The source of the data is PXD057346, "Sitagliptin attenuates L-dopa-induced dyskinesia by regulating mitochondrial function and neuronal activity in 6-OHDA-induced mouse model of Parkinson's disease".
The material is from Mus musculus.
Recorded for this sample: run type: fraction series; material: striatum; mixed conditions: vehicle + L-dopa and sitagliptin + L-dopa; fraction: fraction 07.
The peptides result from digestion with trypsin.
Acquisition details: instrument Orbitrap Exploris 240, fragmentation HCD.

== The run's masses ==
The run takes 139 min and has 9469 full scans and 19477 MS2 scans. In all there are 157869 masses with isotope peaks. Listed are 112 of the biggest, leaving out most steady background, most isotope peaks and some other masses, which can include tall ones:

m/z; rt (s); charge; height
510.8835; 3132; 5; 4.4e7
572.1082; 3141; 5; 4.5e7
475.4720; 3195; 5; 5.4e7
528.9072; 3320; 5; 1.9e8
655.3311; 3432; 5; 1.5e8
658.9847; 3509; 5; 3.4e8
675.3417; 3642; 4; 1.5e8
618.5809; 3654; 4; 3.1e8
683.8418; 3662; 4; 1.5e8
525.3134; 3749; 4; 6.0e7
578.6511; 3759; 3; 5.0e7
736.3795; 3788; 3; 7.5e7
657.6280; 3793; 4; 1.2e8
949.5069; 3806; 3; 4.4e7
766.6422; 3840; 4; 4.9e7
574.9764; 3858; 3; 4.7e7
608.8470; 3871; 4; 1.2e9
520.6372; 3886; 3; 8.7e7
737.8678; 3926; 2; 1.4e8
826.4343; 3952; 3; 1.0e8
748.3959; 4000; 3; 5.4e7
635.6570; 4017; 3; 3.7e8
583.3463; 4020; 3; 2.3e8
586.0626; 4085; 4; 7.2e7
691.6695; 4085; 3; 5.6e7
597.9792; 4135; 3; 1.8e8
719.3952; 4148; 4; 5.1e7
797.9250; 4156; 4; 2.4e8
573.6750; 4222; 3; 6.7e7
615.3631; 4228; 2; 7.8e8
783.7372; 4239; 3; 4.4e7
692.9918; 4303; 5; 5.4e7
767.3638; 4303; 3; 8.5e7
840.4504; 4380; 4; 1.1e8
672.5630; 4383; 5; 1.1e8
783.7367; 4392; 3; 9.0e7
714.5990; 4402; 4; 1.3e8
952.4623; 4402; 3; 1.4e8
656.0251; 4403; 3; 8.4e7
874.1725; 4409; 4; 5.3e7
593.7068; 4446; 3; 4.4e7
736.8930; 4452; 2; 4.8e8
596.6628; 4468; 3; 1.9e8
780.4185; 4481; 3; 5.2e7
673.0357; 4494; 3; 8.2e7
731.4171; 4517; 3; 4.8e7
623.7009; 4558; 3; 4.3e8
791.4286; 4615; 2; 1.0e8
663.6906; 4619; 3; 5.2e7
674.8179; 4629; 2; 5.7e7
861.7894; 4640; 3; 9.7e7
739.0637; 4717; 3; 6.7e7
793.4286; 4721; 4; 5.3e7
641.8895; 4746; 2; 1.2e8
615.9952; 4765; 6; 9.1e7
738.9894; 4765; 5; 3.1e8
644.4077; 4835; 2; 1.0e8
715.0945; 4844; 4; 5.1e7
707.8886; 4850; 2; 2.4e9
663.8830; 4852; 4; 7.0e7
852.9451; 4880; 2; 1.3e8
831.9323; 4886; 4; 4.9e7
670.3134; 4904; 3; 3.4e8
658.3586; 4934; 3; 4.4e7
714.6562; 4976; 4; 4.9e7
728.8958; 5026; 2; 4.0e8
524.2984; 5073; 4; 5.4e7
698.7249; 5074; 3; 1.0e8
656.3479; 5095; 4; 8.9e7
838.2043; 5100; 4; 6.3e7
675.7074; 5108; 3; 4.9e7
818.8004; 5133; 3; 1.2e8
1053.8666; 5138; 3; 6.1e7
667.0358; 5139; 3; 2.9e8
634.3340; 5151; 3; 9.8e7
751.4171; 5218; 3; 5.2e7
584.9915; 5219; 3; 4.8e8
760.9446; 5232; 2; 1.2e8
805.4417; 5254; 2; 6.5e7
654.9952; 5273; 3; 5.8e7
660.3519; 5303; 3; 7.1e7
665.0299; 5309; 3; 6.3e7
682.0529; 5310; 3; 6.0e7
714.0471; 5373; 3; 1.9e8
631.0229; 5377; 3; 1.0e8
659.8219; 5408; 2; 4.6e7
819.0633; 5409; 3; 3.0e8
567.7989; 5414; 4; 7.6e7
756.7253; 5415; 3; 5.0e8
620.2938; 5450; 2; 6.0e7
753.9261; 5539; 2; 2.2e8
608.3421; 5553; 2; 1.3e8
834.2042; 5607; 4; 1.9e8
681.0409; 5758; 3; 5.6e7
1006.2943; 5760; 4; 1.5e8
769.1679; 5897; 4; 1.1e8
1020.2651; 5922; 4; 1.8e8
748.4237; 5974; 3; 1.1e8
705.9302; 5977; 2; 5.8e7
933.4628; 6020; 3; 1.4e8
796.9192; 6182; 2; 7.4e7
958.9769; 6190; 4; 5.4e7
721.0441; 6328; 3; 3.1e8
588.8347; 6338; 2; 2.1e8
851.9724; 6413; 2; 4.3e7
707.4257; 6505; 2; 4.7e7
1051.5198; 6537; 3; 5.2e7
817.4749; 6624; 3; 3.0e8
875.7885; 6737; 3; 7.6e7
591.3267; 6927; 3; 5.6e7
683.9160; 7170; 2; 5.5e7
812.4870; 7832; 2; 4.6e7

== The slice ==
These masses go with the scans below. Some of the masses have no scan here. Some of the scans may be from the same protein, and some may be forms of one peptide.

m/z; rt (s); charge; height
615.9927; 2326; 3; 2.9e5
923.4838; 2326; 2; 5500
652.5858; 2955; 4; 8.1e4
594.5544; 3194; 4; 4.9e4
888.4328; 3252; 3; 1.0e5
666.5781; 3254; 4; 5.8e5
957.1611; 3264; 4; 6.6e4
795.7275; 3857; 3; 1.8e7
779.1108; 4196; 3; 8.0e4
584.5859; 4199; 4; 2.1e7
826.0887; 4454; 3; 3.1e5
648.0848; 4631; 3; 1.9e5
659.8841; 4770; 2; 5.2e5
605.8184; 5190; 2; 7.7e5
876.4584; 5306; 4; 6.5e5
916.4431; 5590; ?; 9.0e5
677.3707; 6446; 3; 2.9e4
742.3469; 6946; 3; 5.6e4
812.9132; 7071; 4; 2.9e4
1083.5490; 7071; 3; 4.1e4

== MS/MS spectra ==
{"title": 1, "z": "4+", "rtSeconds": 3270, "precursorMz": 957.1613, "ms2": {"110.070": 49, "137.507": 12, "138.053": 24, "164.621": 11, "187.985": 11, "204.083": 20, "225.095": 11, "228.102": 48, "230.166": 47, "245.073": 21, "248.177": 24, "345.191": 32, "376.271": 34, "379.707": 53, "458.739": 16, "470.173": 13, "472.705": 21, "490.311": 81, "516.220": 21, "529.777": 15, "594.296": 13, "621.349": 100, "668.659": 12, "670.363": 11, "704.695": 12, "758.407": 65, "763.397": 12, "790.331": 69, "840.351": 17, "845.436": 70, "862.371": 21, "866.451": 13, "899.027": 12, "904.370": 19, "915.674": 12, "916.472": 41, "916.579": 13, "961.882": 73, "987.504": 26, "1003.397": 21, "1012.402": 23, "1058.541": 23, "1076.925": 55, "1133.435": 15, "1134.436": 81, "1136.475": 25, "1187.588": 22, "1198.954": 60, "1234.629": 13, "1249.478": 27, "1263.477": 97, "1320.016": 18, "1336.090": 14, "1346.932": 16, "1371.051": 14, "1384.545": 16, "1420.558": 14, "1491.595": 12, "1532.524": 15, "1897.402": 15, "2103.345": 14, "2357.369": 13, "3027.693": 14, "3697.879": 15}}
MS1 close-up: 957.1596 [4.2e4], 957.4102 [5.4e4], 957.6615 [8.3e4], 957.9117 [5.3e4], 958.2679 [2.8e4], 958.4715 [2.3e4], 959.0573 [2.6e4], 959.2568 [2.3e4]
What it could be:
  (+229.16)-DGSGEDATSSPRC(+57.02)EEDTEDEELEAAASHMNK(+229.16) [0.99]
From: Transcription factor IIIB 90 kDa subunit (Brf1, Q8CFK2)
Peak labels: 110.070 is imm(H) | 225.095 is internal SH | 230.166 is cleaved tag | 245.073 is internal ED | 345.191 is b1 | 376.271 is y1 | 379.707 is y4++ | 458.739 is y6++ | 470.173 is internal SHMN | 490.311 is y2 | 529.777 is y8++ | 594.296 is y9++ | 621.349 is y3 | 758.407 is y4 | 790.331 is b6 | 845.436 is y5 | 904.370 is b15++ | 916.472 is y6 | 961.882 is b16++ | 987.504 is y7 | 1003.397 is b17-H2O++ | 1012.402 is b17++ | 1058.541 is y8 | 1076.925 is b18++ | 1134.436 is b19++ | 1136.475 is b10 | 1187.588 is y9 | 1198.954 is b20++ | 1263.477 is b21++ | 1320.016 is b22++ | 1384.545 is b23++

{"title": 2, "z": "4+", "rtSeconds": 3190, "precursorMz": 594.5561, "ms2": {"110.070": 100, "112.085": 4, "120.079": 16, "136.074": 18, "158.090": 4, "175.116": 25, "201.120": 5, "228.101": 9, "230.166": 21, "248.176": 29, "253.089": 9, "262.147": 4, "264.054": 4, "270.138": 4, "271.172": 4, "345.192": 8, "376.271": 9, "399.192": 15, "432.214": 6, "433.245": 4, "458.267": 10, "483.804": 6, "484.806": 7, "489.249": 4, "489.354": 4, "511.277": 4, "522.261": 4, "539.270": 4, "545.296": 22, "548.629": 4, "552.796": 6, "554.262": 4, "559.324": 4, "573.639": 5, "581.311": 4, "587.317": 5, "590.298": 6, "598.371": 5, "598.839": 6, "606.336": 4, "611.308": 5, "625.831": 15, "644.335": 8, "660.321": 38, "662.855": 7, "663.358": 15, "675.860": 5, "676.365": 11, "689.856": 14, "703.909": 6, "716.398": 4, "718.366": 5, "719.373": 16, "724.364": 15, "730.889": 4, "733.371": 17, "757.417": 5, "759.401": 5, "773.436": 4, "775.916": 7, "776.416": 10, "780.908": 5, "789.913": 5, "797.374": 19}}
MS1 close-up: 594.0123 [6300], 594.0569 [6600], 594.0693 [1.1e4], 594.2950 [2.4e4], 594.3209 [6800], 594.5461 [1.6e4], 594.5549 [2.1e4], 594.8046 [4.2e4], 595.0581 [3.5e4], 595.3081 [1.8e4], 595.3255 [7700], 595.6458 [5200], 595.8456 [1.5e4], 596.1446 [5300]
What it could be:
  (+229.16)-DLEGLHRAEQSLHDLQER [0.99]
From: Stromal interaction molecule 1 (Stim1, P70302)
Peak labels: 110.070 is imm(H) | 112.085 is imm(R-NH3) | 158.090 is y1-NH3 | 175.116 is y1 | 201.120 is internal SL | 230.166 is cleaved tag | 253.089 is internal HD | 345.192 is b1 | 399.192 is y6++ | 432.214 is y3 | 489.249 is b11+++ | 545.296 is y4 | 552.796 is b8-NH3++ | 559.324 is a3 | 587.317 is b3 | 590.298 is precursor-NH3++++ | 625.831 is b9++ | 644.335 is b4 | 660.321 is y5 | 689.856 is b10++ | 724.364 is b11-H2O++ | 733.371 is b11++ | 757.417 is b5 | 780.908 is b12-H2O++ | 789.913 is b12++ | 797.374 is y6

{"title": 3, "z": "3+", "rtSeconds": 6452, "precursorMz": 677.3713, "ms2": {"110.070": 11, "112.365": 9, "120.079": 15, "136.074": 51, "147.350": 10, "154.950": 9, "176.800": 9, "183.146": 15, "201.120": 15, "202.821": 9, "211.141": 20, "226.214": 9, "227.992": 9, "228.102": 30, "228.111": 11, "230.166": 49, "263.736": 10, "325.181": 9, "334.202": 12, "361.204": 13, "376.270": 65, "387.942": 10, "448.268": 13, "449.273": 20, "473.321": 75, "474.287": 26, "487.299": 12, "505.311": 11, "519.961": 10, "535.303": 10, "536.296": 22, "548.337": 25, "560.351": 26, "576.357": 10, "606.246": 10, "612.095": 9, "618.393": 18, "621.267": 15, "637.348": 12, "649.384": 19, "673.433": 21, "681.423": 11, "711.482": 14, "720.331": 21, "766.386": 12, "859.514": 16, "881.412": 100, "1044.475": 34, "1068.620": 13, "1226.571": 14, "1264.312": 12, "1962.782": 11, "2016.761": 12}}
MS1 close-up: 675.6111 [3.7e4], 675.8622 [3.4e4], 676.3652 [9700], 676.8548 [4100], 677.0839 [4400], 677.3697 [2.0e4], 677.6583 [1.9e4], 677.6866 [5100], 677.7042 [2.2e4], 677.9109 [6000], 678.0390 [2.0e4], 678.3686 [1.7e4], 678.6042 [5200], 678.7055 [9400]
What it could be:
  (+229.16)-MIYEDYISILSPK(+229.16) [0.99]
From: Regulator of G-protein signaling 17 (Rgs17, Q9QZB0)
Peak labels: 136.074 is imm(Y) | 201.120 is internal IS | 230.166 is cleaved tag | 361.204 is b1 | 376.270 is y1 | 473.321 is y2 | 474.287 is b2 | 560.351 is y3 | 637.348 is b3 | 673.433 is y4 | 766.386 is b4 | 881.412 is b5 | 1044.475 is b6 | 1226.571 is b8-H2O

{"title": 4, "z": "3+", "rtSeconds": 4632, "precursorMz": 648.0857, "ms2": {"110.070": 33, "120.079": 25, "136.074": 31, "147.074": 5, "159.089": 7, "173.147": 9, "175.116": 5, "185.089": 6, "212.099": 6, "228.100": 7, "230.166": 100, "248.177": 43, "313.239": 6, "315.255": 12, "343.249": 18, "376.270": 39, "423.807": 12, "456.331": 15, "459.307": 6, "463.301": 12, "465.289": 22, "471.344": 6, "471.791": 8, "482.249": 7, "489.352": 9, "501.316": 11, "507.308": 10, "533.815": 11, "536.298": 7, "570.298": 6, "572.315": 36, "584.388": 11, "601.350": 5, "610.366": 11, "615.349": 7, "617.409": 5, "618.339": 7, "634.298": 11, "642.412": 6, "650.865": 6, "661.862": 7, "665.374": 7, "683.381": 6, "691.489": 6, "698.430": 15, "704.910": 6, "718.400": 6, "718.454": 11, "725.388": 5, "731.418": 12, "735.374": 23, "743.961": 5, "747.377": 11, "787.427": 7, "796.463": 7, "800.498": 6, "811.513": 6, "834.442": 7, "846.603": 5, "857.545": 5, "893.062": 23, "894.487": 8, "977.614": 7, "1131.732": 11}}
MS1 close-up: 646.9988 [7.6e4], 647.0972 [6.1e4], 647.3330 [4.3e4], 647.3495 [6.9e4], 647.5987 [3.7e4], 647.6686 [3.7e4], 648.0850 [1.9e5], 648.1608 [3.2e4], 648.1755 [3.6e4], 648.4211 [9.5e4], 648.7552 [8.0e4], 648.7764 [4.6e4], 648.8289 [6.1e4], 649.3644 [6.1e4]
What it could be:
  (+229.16)-LLQNIGIDK(+229.16)IK(+229.16) [0.99]
From: Zinc transporter ZIP6 (Slc39a6, Q8C145)
Peak labels: 230.166 is cleaved tag | 315.255 is a1 | 343.249 is b1 | 376.270 is y1 | 423.807 is y3++ | 456.331 is b2 | 471.344 is y2-H2O | 489.352 is y2 | 584.388 is b3 | 642.412 is precursor-NH3+++ | 698.430 is b4 | 743.961 is y9++ | 800.498 is y10++ | 811.513 is b5 | 846.603 is y3 | 1131.732 is y6

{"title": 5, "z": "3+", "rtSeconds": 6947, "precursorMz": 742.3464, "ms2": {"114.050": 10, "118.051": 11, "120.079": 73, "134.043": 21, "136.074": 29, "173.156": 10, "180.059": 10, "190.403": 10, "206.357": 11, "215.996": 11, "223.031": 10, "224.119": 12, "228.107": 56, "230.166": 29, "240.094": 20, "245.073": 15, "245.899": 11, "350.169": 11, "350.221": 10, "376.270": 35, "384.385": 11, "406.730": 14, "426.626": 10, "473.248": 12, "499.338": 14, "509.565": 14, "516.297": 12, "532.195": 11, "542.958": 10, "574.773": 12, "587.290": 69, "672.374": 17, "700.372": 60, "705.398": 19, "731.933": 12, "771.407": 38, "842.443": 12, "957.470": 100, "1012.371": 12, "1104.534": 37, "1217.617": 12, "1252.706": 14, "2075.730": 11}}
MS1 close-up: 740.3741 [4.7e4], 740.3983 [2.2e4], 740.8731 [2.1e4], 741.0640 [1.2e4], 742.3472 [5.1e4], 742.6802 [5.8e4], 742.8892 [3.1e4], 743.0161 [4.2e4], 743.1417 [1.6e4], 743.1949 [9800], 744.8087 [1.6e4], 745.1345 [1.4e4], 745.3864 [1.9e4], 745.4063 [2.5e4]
What it could be:
  (+229.16)-NENLAAN(+0.98)FLLQQNFDED [0.99]
From: UV excision repair protein RAD23 homolog B (Rad23b, P54728)
Peak labels: 120.079 is imm(F) | 134.043 is y1 | 230.166 is cleaved tag | 245.073 is y2-H2O | 473.248 is b2 | 587.290 is b3 | 672.374 is a4 | 700.372 is b4 | 771.407 is b5 | 842.443 is b6 | 957.470 is b7 | 1104.534 is b8 | 1217.617 is b9

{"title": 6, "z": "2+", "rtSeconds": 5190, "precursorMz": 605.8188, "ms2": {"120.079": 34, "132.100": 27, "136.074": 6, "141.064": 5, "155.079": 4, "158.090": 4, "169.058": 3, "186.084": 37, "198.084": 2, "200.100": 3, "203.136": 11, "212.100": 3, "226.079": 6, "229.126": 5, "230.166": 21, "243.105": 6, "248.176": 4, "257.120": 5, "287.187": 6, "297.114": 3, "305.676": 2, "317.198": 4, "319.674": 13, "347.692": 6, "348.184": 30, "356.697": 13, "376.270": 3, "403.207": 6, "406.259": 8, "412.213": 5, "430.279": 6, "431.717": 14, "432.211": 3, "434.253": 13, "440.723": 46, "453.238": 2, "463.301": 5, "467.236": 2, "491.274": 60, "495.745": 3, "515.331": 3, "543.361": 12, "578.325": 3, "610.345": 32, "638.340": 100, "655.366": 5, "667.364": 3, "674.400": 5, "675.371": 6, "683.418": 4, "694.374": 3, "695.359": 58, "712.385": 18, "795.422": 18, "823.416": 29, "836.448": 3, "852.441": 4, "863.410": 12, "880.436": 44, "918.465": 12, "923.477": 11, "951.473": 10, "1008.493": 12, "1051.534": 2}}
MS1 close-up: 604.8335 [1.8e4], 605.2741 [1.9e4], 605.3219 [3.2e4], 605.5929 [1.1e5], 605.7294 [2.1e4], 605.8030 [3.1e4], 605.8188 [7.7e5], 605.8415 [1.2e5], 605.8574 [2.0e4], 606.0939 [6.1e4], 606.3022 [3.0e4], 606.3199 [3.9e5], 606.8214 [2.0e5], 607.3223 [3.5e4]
What it could be:
  (+229.16)-GFGFGQGAGAL [0.99]
From: Cysteine and glycine-rich protein 1 (Csrp1, P97315)
Peak labels: 120.079 is imm(F) | 132.100 is y1 | 158.090 is internal GQ-CO | 186.084 is internal GQ | 200.100 is internal AGA | 203.136 is y2 | 230.166 is cleaved tag | 243.105 is internal GQG | 257.120 is internal QGA | 287.187 is b1 | 406.259 is a2 | 434.253 is b2 | 491.274 is b3 | 610.345 is a4 | 638.340 is b4 | 667.364 is a5 | 695.359 is b5 | 795.422 is a6 | 823.416 is b6 | 852.441 is a7 | 863.410 is b7-NH3 | 880.436 is b7 | 923.477 is a8 | 951.473 is b8 | 1008.493 is b9

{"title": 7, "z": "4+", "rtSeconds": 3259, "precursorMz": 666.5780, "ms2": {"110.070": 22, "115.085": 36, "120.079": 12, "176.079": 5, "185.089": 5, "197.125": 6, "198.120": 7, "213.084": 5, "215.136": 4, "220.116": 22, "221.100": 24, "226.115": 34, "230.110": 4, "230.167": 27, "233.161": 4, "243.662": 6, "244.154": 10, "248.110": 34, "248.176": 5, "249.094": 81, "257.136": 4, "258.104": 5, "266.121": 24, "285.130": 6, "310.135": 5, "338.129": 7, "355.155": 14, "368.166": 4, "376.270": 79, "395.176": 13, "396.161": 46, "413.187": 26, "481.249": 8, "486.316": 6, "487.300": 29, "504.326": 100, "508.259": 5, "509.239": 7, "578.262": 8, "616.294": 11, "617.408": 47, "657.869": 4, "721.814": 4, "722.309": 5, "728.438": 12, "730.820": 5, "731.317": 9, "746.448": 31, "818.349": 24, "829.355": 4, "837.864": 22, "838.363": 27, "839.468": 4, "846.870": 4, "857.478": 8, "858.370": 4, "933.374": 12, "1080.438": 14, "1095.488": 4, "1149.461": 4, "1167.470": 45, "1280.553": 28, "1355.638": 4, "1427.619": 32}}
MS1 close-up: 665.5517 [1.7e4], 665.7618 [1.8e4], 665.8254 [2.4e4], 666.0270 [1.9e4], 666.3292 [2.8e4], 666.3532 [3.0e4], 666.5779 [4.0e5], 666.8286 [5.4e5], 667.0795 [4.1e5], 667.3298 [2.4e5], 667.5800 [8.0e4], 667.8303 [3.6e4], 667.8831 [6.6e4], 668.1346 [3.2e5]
What it could be:
  QHFISFDSDRSGTVDPQELQK(+229.16) [0.90]
From: Sorcin (Sri, Q6P069)
Peak labels: 110.070 is imm(H) | 120.079 is imm(F) | 185.089 is internal DP-CO | 198.120 is internal PQ-CO | 213.084 is internal DP | 226.115 is internal PQ | 230.110 is internal QE-CO | 230.167 is cleaved tag | 244.154 is y2-NH3++ | 248.110 is b2-H2O | 249.094 is b2-NH3 | 257.136 is internal HF-CO | 258.104 is internal QE | 266.121 is b2 | 285.130 is internal HF | 355.155 is internal PQE | 376.270 is y1 | 395.176 is b3-H2O | 396.161 is b3-NH3 | 413.187 is b3 | 486.316 is y2-H2O | 487.300 is y2-NH3 | 504.326 is y2 | 508.259 is b4-H2O | 509.239 is b4-NH3 | 617.408 is y3 | 728.438 is y4-H2O | 730.820 is b13-H2O++ | 731.317 is b13-NH3++ | 746.448 is y4 | 837.864 is b15-H2O++ | 838.363 is b15-NH3++ | 846.870 is b15++ | 857.478 is y5-NH3 | 858.370 is b7-NH3

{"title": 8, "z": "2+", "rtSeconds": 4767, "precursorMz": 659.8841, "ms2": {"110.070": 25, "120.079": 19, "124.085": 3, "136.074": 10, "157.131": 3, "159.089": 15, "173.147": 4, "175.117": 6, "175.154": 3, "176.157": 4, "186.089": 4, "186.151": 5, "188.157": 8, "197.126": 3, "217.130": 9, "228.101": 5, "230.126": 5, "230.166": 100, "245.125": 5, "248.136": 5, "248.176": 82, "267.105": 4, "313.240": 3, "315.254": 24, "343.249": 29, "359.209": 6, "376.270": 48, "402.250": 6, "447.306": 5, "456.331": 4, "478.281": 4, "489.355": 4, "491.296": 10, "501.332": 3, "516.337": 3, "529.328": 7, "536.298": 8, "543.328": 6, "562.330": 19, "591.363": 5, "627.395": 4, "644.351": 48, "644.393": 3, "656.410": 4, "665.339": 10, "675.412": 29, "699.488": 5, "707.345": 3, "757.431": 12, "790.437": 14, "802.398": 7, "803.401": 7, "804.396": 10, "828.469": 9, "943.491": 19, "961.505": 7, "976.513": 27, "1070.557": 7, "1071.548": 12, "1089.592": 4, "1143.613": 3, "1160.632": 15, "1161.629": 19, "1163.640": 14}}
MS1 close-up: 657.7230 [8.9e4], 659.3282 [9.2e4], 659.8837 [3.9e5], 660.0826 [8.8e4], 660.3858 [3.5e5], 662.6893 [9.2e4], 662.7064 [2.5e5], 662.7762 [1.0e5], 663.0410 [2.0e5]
What it could be:
  (+229.16)-LWDIADK(+229.16) [0.45]
  (+229.16)-IWDLADK(+229.16) [0.45]
From: Echinoderm microtubule-associated protein-like 5 (Eml5, Q8BQM8) (or a close relative)
Peak labels, assuming the first: 159.089 is imm(W) | 230.166 is cleaved tag | 315.254 is a1 | 343.249 is b1 | 376.270 is y1 | 491.296 is y2 | 501.332 is a2 | 529.328 is b2 | 562.330 is y3 | 644.351 is b3 | 675.412 is y4 | 757.431 is b4 | 790.437 is y5 | 828.469 is b5 | 943.491 is b6 | 976.513 is y6

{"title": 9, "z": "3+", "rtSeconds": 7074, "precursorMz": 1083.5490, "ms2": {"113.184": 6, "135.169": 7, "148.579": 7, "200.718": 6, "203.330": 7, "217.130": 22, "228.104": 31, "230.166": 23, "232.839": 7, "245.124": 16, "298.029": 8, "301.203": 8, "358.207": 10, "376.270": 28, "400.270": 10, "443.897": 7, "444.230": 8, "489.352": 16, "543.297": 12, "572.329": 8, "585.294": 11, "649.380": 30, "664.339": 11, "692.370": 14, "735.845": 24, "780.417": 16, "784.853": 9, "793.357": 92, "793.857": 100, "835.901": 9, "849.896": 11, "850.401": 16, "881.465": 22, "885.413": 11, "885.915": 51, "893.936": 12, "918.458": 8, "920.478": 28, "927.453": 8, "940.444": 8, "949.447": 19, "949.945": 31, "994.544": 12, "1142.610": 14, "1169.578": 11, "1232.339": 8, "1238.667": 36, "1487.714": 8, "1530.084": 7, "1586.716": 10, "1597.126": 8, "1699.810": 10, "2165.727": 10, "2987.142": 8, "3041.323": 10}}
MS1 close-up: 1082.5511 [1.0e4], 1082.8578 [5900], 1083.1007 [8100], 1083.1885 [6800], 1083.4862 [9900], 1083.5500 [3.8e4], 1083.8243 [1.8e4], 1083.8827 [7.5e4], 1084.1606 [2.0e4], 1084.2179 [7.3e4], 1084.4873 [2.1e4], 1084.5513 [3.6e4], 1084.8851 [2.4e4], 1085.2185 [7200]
What it could be:
  (+229.16)-GREPEEIEWDDLAQLPFLTMC(+57.02)IK(+229.16) [0.99]
From: Leukotriene-B4 omega-hydroxylase 3 (Cyp4f14, Q9EP75)
Peak labels: 230.166 is cleaved tag | 358.207 is internal LPF | 376.270 is y1 | 489.352 is y2 | 572.329 is b3 | 585.294 is b8++ | 649.380 is y3 | 735.845 is b10++ | 780.417 is y4 | 784.853 is b11-NH3++ | 793.357 is b11++ | 793.857 is b11++ M+1 | 849.896 is b12++ | 850.401 is b12++ M+1 | 881.465 is y5 | 885.413 is b13++ | 927.453 is b6 | 940.444 is b14-H2O++ | 949.447 is b14++ | 949.945 is b14++ M+1 | 994.544 is y6 | 1169.578 is b8 | 1238.667 is y8

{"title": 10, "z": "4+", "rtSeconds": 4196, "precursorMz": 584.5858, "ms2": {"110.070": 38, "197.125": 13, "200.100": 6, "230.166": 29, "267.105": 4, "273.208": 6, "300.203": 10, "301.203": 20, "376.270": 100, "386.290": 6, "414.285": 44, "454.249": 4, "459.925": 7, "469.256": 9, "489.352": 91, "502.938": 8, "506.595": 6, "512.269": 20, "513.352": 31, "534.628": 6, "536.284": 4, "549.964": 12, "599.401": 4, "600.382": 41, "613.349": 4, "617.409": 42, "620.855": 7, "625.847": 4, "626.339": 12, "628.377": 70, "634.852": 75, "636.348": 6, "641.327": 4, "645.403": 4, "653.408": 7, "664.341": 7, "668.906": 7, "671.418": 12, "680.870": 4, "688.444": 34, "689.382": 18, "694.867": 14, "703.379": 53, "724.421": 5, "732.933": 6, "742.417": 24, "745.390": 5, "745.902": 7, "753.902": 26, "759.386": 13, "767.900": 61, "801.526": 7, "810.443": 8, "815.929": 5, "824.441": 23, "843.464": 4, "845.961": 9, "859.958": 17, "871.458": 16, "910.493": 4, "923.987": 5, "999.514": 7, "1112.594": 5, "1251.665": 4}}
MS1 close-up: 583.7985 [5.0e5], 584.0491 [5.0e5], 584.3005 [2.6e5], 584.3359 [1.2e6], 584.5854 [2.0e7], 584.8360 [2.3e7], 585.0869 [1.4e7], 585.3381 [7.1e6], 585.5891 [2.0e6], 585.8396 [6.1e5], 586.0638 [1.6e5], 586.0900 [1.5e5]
What it could be:
  (+229.16)-ALVDNEQLRHELAQLK(+229.16) [0.99]
From: Huntingtin-interacting protein 1-related protein (Hip1r, Q9JKY5)
Peak labels: 110.070 is imm(H) | 200.100 is internal AQ | 230.166 is cleaved tag | 267.105 is internal HE | 273.208 is a1 | 301.203 is b1 | 376.270 is y1 | 386.290 is a2 | 414.285 is b2 | 469.256 is b10+++ | 489.352 is y2 | 512.269 is b11+++ | 513.352 is b3 | 536.284 is internal LRHE | 549.964 is b12+++ | 599.401 is y3-H2O | 600.382 is y3-NH3 | 617.409 is y3 | 625.847 is b9-H2O++ | 626.339 is b9-NH3++ | 628.377 is b4 | 634.852 is b9++ | 668.906 is y9++ | 671.418 is y4-NH3 | 688.444 is y4 | 694.867 is b10-NH3++ | 703.379 is b10++ | 732.933 is y10++ | 742.417 is b5 | 759.386 is b11-NH3++ | 767.900 is b11++ | 801.526 is y5 | 815.929 is b12-NH3++ | 824.441 is b12++ | 843.464 is a6 | 845.961 is y12-NH3++ | 859.958 is b13++ | 871.458 is b6 | 923.987 is b14++ | 999.514 is b7 | 1112.594 is b8 | 1251.665 is b9-NH3

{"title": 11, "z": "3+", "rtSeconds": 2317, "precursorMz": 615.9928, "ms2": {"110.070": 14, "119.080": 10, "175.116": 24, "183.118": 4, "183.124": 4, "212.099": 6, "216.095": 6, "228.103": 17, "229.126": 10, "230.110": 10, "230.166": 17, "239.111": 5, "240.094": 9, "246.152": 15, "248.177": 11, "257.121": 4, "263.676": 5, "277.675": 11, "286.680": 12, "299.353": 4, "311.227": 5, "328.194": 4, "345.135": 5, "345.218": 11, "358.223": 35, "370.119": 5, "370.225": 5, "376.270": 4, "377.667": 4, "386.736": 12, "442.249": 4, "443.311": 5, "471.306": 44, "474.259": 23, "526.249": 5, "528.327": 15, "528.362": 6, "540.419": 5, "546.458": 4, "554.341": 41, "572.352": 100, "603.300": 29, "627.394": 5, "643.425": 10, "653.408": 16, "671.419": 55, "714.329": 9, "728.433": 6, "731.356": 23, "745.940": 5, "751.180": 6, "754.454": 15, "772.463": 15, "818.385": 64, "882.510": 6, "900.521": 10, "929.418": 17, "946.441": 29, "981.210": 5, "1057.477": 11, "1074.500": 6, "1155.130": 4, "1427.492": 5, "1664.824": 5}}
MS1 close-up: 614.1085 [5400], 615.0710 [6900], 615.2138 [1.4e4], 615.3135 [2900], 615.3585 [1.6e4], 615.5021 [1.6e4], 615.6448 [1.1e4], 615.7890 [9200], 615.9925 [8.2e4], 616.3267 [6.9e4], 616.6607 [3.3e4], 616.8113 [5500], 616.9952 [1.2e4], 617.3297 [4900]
What it could be:
  (+229.16)-QLTVTQQSQEEVAR [0.99]
From: Huntingtin-interacting protein 1-related protein (Hip1r, Q9JKY5)
Peak labels: 175.116 is y1 | 212.099 is internal TQ-H2O | 216.095 is internal QS | 229.126 is y2-NH3 | 230.110 is internal TQ | 230.166 is cleaved tag | 246.152 is y2 | 257.121 is internal QQ | 328.194 is y3-NH3 | 345.135 is internal SQE | 345.218 is y3 | 358.223 is b1 | 443.311 is a2 | 471.306 is b2 | 474.259 is y4 | 554.341 is b3-H2O | 572.352 is b3 | 603.300 is y5 | 643.425 is a4 | 653.408 is b4-H2O | 671.419 is b4 | 714.329 is y6-NH3 | 731.356 is y6 | 754.454 is b5-H2O | 772.463 is b5 | 818.385 is y7 | 882.510 is b6-H2O | 900.521 is b6 | 929.418 is y8-NH3 | 946.441 is y8 | 1057.477 is y9-NH3 | 1074.500 is y9

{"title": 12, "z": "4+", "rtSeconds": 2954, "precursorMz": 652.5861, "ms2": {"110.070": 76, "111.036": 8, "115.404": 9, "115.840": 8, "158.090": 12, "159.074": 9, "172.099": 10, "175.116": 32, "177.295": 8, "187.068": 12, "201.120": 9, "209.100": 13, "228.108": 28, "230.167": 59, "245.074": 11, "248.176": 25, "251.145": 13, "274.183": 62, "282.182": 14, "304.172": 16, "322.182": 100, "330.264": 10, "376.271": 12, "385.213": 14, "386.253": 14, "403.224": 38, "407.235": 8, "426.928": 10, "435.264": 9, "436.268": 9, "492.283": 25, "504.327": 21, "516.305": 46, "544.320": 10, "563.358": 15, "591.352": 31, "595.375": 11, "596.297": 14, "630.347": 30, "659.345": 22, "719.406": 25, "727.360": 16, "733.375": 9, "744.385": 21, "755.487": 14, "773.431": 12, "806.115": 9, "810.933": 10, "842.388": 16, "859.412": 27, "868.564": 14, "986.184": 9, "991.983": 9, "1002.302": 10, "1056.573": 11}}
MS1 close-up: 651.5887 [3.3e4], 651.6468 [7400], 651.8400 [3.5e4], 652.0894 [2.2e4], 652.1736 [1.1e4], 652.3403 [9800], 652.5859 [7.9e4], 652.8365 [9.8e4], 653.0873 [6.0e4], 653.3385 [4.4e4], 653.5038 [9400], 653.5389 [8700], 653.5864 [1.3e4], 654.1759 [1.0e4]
What it could be:
  LAHLGVQIK(+229.16)GEDEEDNNLEVR [0.99]
From: Dolichyl-diphosphooligosaccharide--protein glycosyltransferase subunit 1 (Rpn1, Q91YQ5)
Peak labels: 110.070 is imm(H) | 158.090 is y1-NH3 | 159.074 is internal GE-CO | 175.116 is y1 | 187.068 is internal GE | 209.100 is internal AH | 230.167 is cleaved tag | 245.074 is internal ED | 251.145 is internal HL | 274.183 is y2 | 304.172 is b3-H2O | 322.182 is b3 | 385.213 is y3-H2O | 403.224 is y3 | 407.235 is internal HLGV | 435.264 is b4 | 492.283 is b5 | 516.305 is y4 | 544.320 is internal K(+229.16)GE | 563.358 is a6 | 591.352 is b6 | 595.375 is b9++ | 630.347 is y5 | 659.345 is internal K(+229.16)GED | 719.406 is b7 | 727.360 is y6-NH3 | 744.385 is y6 | 842.388 is y7-NH3 | 859.412 is y7

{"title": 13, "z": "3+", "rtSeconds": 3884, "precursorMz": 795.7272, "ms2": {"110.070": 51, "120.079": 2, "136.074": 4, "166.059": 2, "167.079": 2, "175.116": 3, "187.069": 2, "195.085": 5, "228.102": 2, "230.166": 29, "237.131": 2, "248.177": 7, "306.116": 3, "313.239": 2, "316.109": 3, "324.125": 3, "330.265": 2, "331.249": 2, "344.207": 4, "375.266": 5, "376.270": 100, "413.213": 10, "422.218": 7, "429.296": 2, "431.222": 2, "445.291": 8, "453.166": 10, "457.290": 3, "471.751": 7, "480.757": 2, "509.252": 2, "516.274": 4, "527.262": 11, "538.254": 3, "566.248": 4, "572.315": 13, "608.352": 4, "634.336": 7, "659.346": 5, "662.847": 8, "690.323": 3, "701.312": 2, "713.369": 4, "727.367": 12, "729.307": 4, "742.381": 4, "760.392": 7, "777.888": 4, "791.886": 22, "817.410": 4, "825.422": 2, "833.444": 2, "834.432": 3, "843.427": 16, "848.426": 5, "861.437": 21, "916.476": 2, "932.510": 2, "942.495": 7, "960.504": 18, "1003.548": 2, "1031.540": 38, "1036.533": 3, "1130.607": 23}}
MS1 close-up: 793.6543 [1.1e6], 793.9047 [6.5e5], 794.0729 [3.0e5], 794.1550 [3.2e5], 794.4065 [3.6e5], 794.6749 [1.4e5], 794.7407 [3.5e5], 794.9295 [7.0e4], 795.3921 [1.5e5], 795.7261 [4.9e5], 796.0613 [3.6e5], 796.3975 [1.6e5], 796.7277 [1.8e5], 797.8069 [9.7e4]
What it could be:
  (+229.16)-NLDSTTVAVHGEEIYC(+47.98)K(+229.16) [0.90]
From: Cysteine and glycine-rich protein 1 (Csrp1, P97315)
Peak labels: 110.070 is imm(H) | 136.074 is imm(Y) | 187.069 is internal GE | 195.085 is internal HG | 230.166 is cleaved tag | 237.131 is internal VH | 306.116 is internal HGE-H2O | 316.109 is internal GEE | 324.125 is internal HGE | 344.207 is b1 | 376.270 is y1 | 429.296 is a2 | 453.166 is internal HGEE | 457.290 is b2 | 509.252 is y2-H2O | 527.262 is y2 | 572.315 is b3 | 634.336 is b10++ | 659.346 is b4 | 662.847 is b11++ | 690.323 is y3 | 727.367 is b12++ | 742.381 is b5-H2O | 760.392 is b5 | 791.886 is b13++ | 833.444 is a6 | 843.427 is b6-H2O | 848.426 is b14++ | 861.437 is b6 | 932.510 is a7 | 942.495 is b7-H2O | 960.504 is b7 | 1003.548 is a8 | 1031.540 is b8 | 1130.607 is b9

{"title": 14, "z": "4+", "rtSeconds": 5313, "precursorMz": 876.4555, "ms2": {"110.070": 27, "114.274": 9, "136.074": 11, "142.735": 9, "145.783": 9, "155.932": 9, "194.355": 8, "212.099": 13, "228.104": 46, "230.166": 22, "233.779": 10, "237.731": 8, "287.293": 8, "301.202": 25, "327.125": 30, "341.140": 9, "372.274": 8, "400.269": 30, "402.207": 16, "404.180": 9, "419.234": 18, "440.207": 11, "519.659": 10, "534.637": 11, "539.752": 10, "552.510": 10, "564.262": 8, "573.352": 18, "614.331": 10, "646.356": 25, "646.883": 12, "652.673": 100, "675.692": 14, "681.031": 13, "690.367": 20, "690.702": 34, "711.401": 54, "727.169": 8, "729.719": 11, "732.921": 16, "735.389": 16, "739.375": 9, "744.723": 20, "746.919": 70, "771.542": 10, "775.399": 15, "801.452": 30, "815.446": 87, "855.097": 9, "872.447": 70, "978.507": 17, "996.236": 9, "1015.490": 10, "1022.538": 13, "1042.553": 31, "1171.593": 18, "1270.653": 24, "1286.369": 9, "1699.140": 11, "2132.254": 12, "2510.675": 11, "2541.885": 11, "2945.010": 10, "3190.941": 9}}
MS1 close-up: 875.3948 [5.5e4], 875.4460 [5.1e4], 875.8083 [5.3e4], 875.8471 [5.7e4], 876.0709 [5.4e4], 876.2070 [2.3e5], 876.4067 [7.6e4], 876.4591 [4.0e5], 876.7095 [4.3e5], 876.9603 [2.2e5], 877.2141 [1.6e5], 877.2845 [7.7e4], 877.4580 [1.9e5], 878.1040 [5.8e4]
What it could be:
  (+229.16)-AVPYQK(+229.16)FEAHPNDLYVEGLPENIPFR as its M+1 isotope [0.95]
From: General transcription factor II-I (Gtf2i, Q9ESZ8)
Peak labels: 110.070 is imm(H) | 136.074 is imm(Y) | 212.099 is internal PN | 230.166 is cleaved tag | 301.202 is b1 | 327.125 is internal PND | 341.140 is internal PEN | 372.274 is a2 | 400.269 is b2 | 402.207 is y3-NH3 | 419.234 is y3 | 440.207 is internal PNDL | 573.352 is b6++ | 614.331 is b12+++ | 646.356 is y5 | 646.883 is b7++ | 652.673 is b13+++ | 690.367 is b14+++ | 690.702 is b14+++ M+1 | 711.401 is b8++ | 744.723 is b15+++ | 746.919 is b9++ | 775.399 is y6 | 815.446 is b10++ | 872.447 is y7 | 978.507 is b13++ | 1022.538 is internal PYQK(+229.16)FE | 1042.553 is y9 | 1171.593 is y10 | 1270.653 is y11

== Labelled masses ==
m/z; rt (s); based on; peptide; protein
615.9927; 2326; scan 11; (+229.16)-QLTVTQQSQEEVAR; Hip1r
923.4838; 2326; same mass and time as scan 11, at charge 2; (+229.16)-QLTVTQQSQEEVAR; Hip1r
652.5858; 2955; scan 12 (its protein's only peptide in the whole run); LAHLGVQIK(+229.16)GEDEEDNNLEVR; Rpn1 (rests on one peptide)
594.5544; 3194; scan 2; (+229.16)-DLEGLHRAEQSLHDLQER; Stim1
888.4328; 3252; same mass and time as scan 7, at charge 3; QHFISFDSDRSGTVDPQELQK(+229.16); Sri
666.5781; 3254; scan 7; QHFISFDSDRSGTVDPQELQK(+229.16); Sri
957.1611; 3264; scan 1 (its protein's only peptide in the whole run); (+229.16)-DGSGEDATSSPRC(+57.02)EEDTEDEELEAAASHMNK(+229.16); Brf1 (rests on one peptide)
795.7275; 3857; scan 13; (+229.16)-NLDSTTVAVHGEEIYC(+47.98)K(+229.16); Csrp1
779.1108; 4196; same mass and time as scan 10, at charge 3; (+229.16)-ALVDNEQLRHELAQLK(+229.16); Hip1r
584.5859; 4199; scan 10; (+229.16)-ALVDNEQLRHELAQLK(+229.16); Hip1r
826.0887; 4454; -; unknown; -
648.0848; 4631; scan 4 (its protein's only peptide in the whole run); (+229.16)-LLQNIGIDK(+229.16)IK(+229.16); Slc39a6 (rests on one peptide)
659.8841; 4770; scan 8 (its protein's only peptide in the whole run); (+229.16)-LWDIADK(+229.16) (I or L uncertain); Eml5 (or a close relative) (rests on one peptide)
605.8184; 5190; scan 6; (+229.16)-GFGFGQGAGAL; Csrp1
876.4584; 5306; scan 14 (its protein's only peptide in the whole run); (+229.16)-AVPYQK(+229.16)FEAHPNDLYVEGLPENIPFR as its M+1 isotope; Gtf2i (rests on one peptide)
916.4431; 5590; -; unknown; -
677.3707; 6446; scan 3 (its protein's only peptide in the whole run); (+229.16)-MIYEDYISILSPK(+229.16); Rgs17 (rests on one peptide)
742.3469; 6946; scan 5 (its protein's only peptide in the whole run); (+229.16)-NENLAAN(+0.98)FLLQQNFDED; Rad23b (rests on one peptide)
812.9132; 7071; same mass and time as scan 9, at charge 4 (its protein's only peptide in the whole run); (+229.16)-GREPEEIEWDDLAQLPFLTMC(+57.02)IK(+229.16); Cyp4f14 (rests on one peptide)
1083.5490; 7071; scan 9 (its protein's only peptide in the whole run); (+229.16)-GREPEEIEWDDLAQLPFLTMC(+57.02)IK(+229.16); Cyp4f14 (rests on one peptide)

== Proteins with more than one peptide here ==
- Scans 6 and 13: 2 peptides of Cysteine and glycine-rich protein 1 (Csrp1, P97315). These scans cover residues 43-59 and 179-189 of its 193 residues.
- Scans 10 and 11: 2 peptides of Huntingtin-interacting protein 1-related protein (Hip1r, Q9JKY5). These scans cover residues 405-420 and 474-487 of its 1068 residues.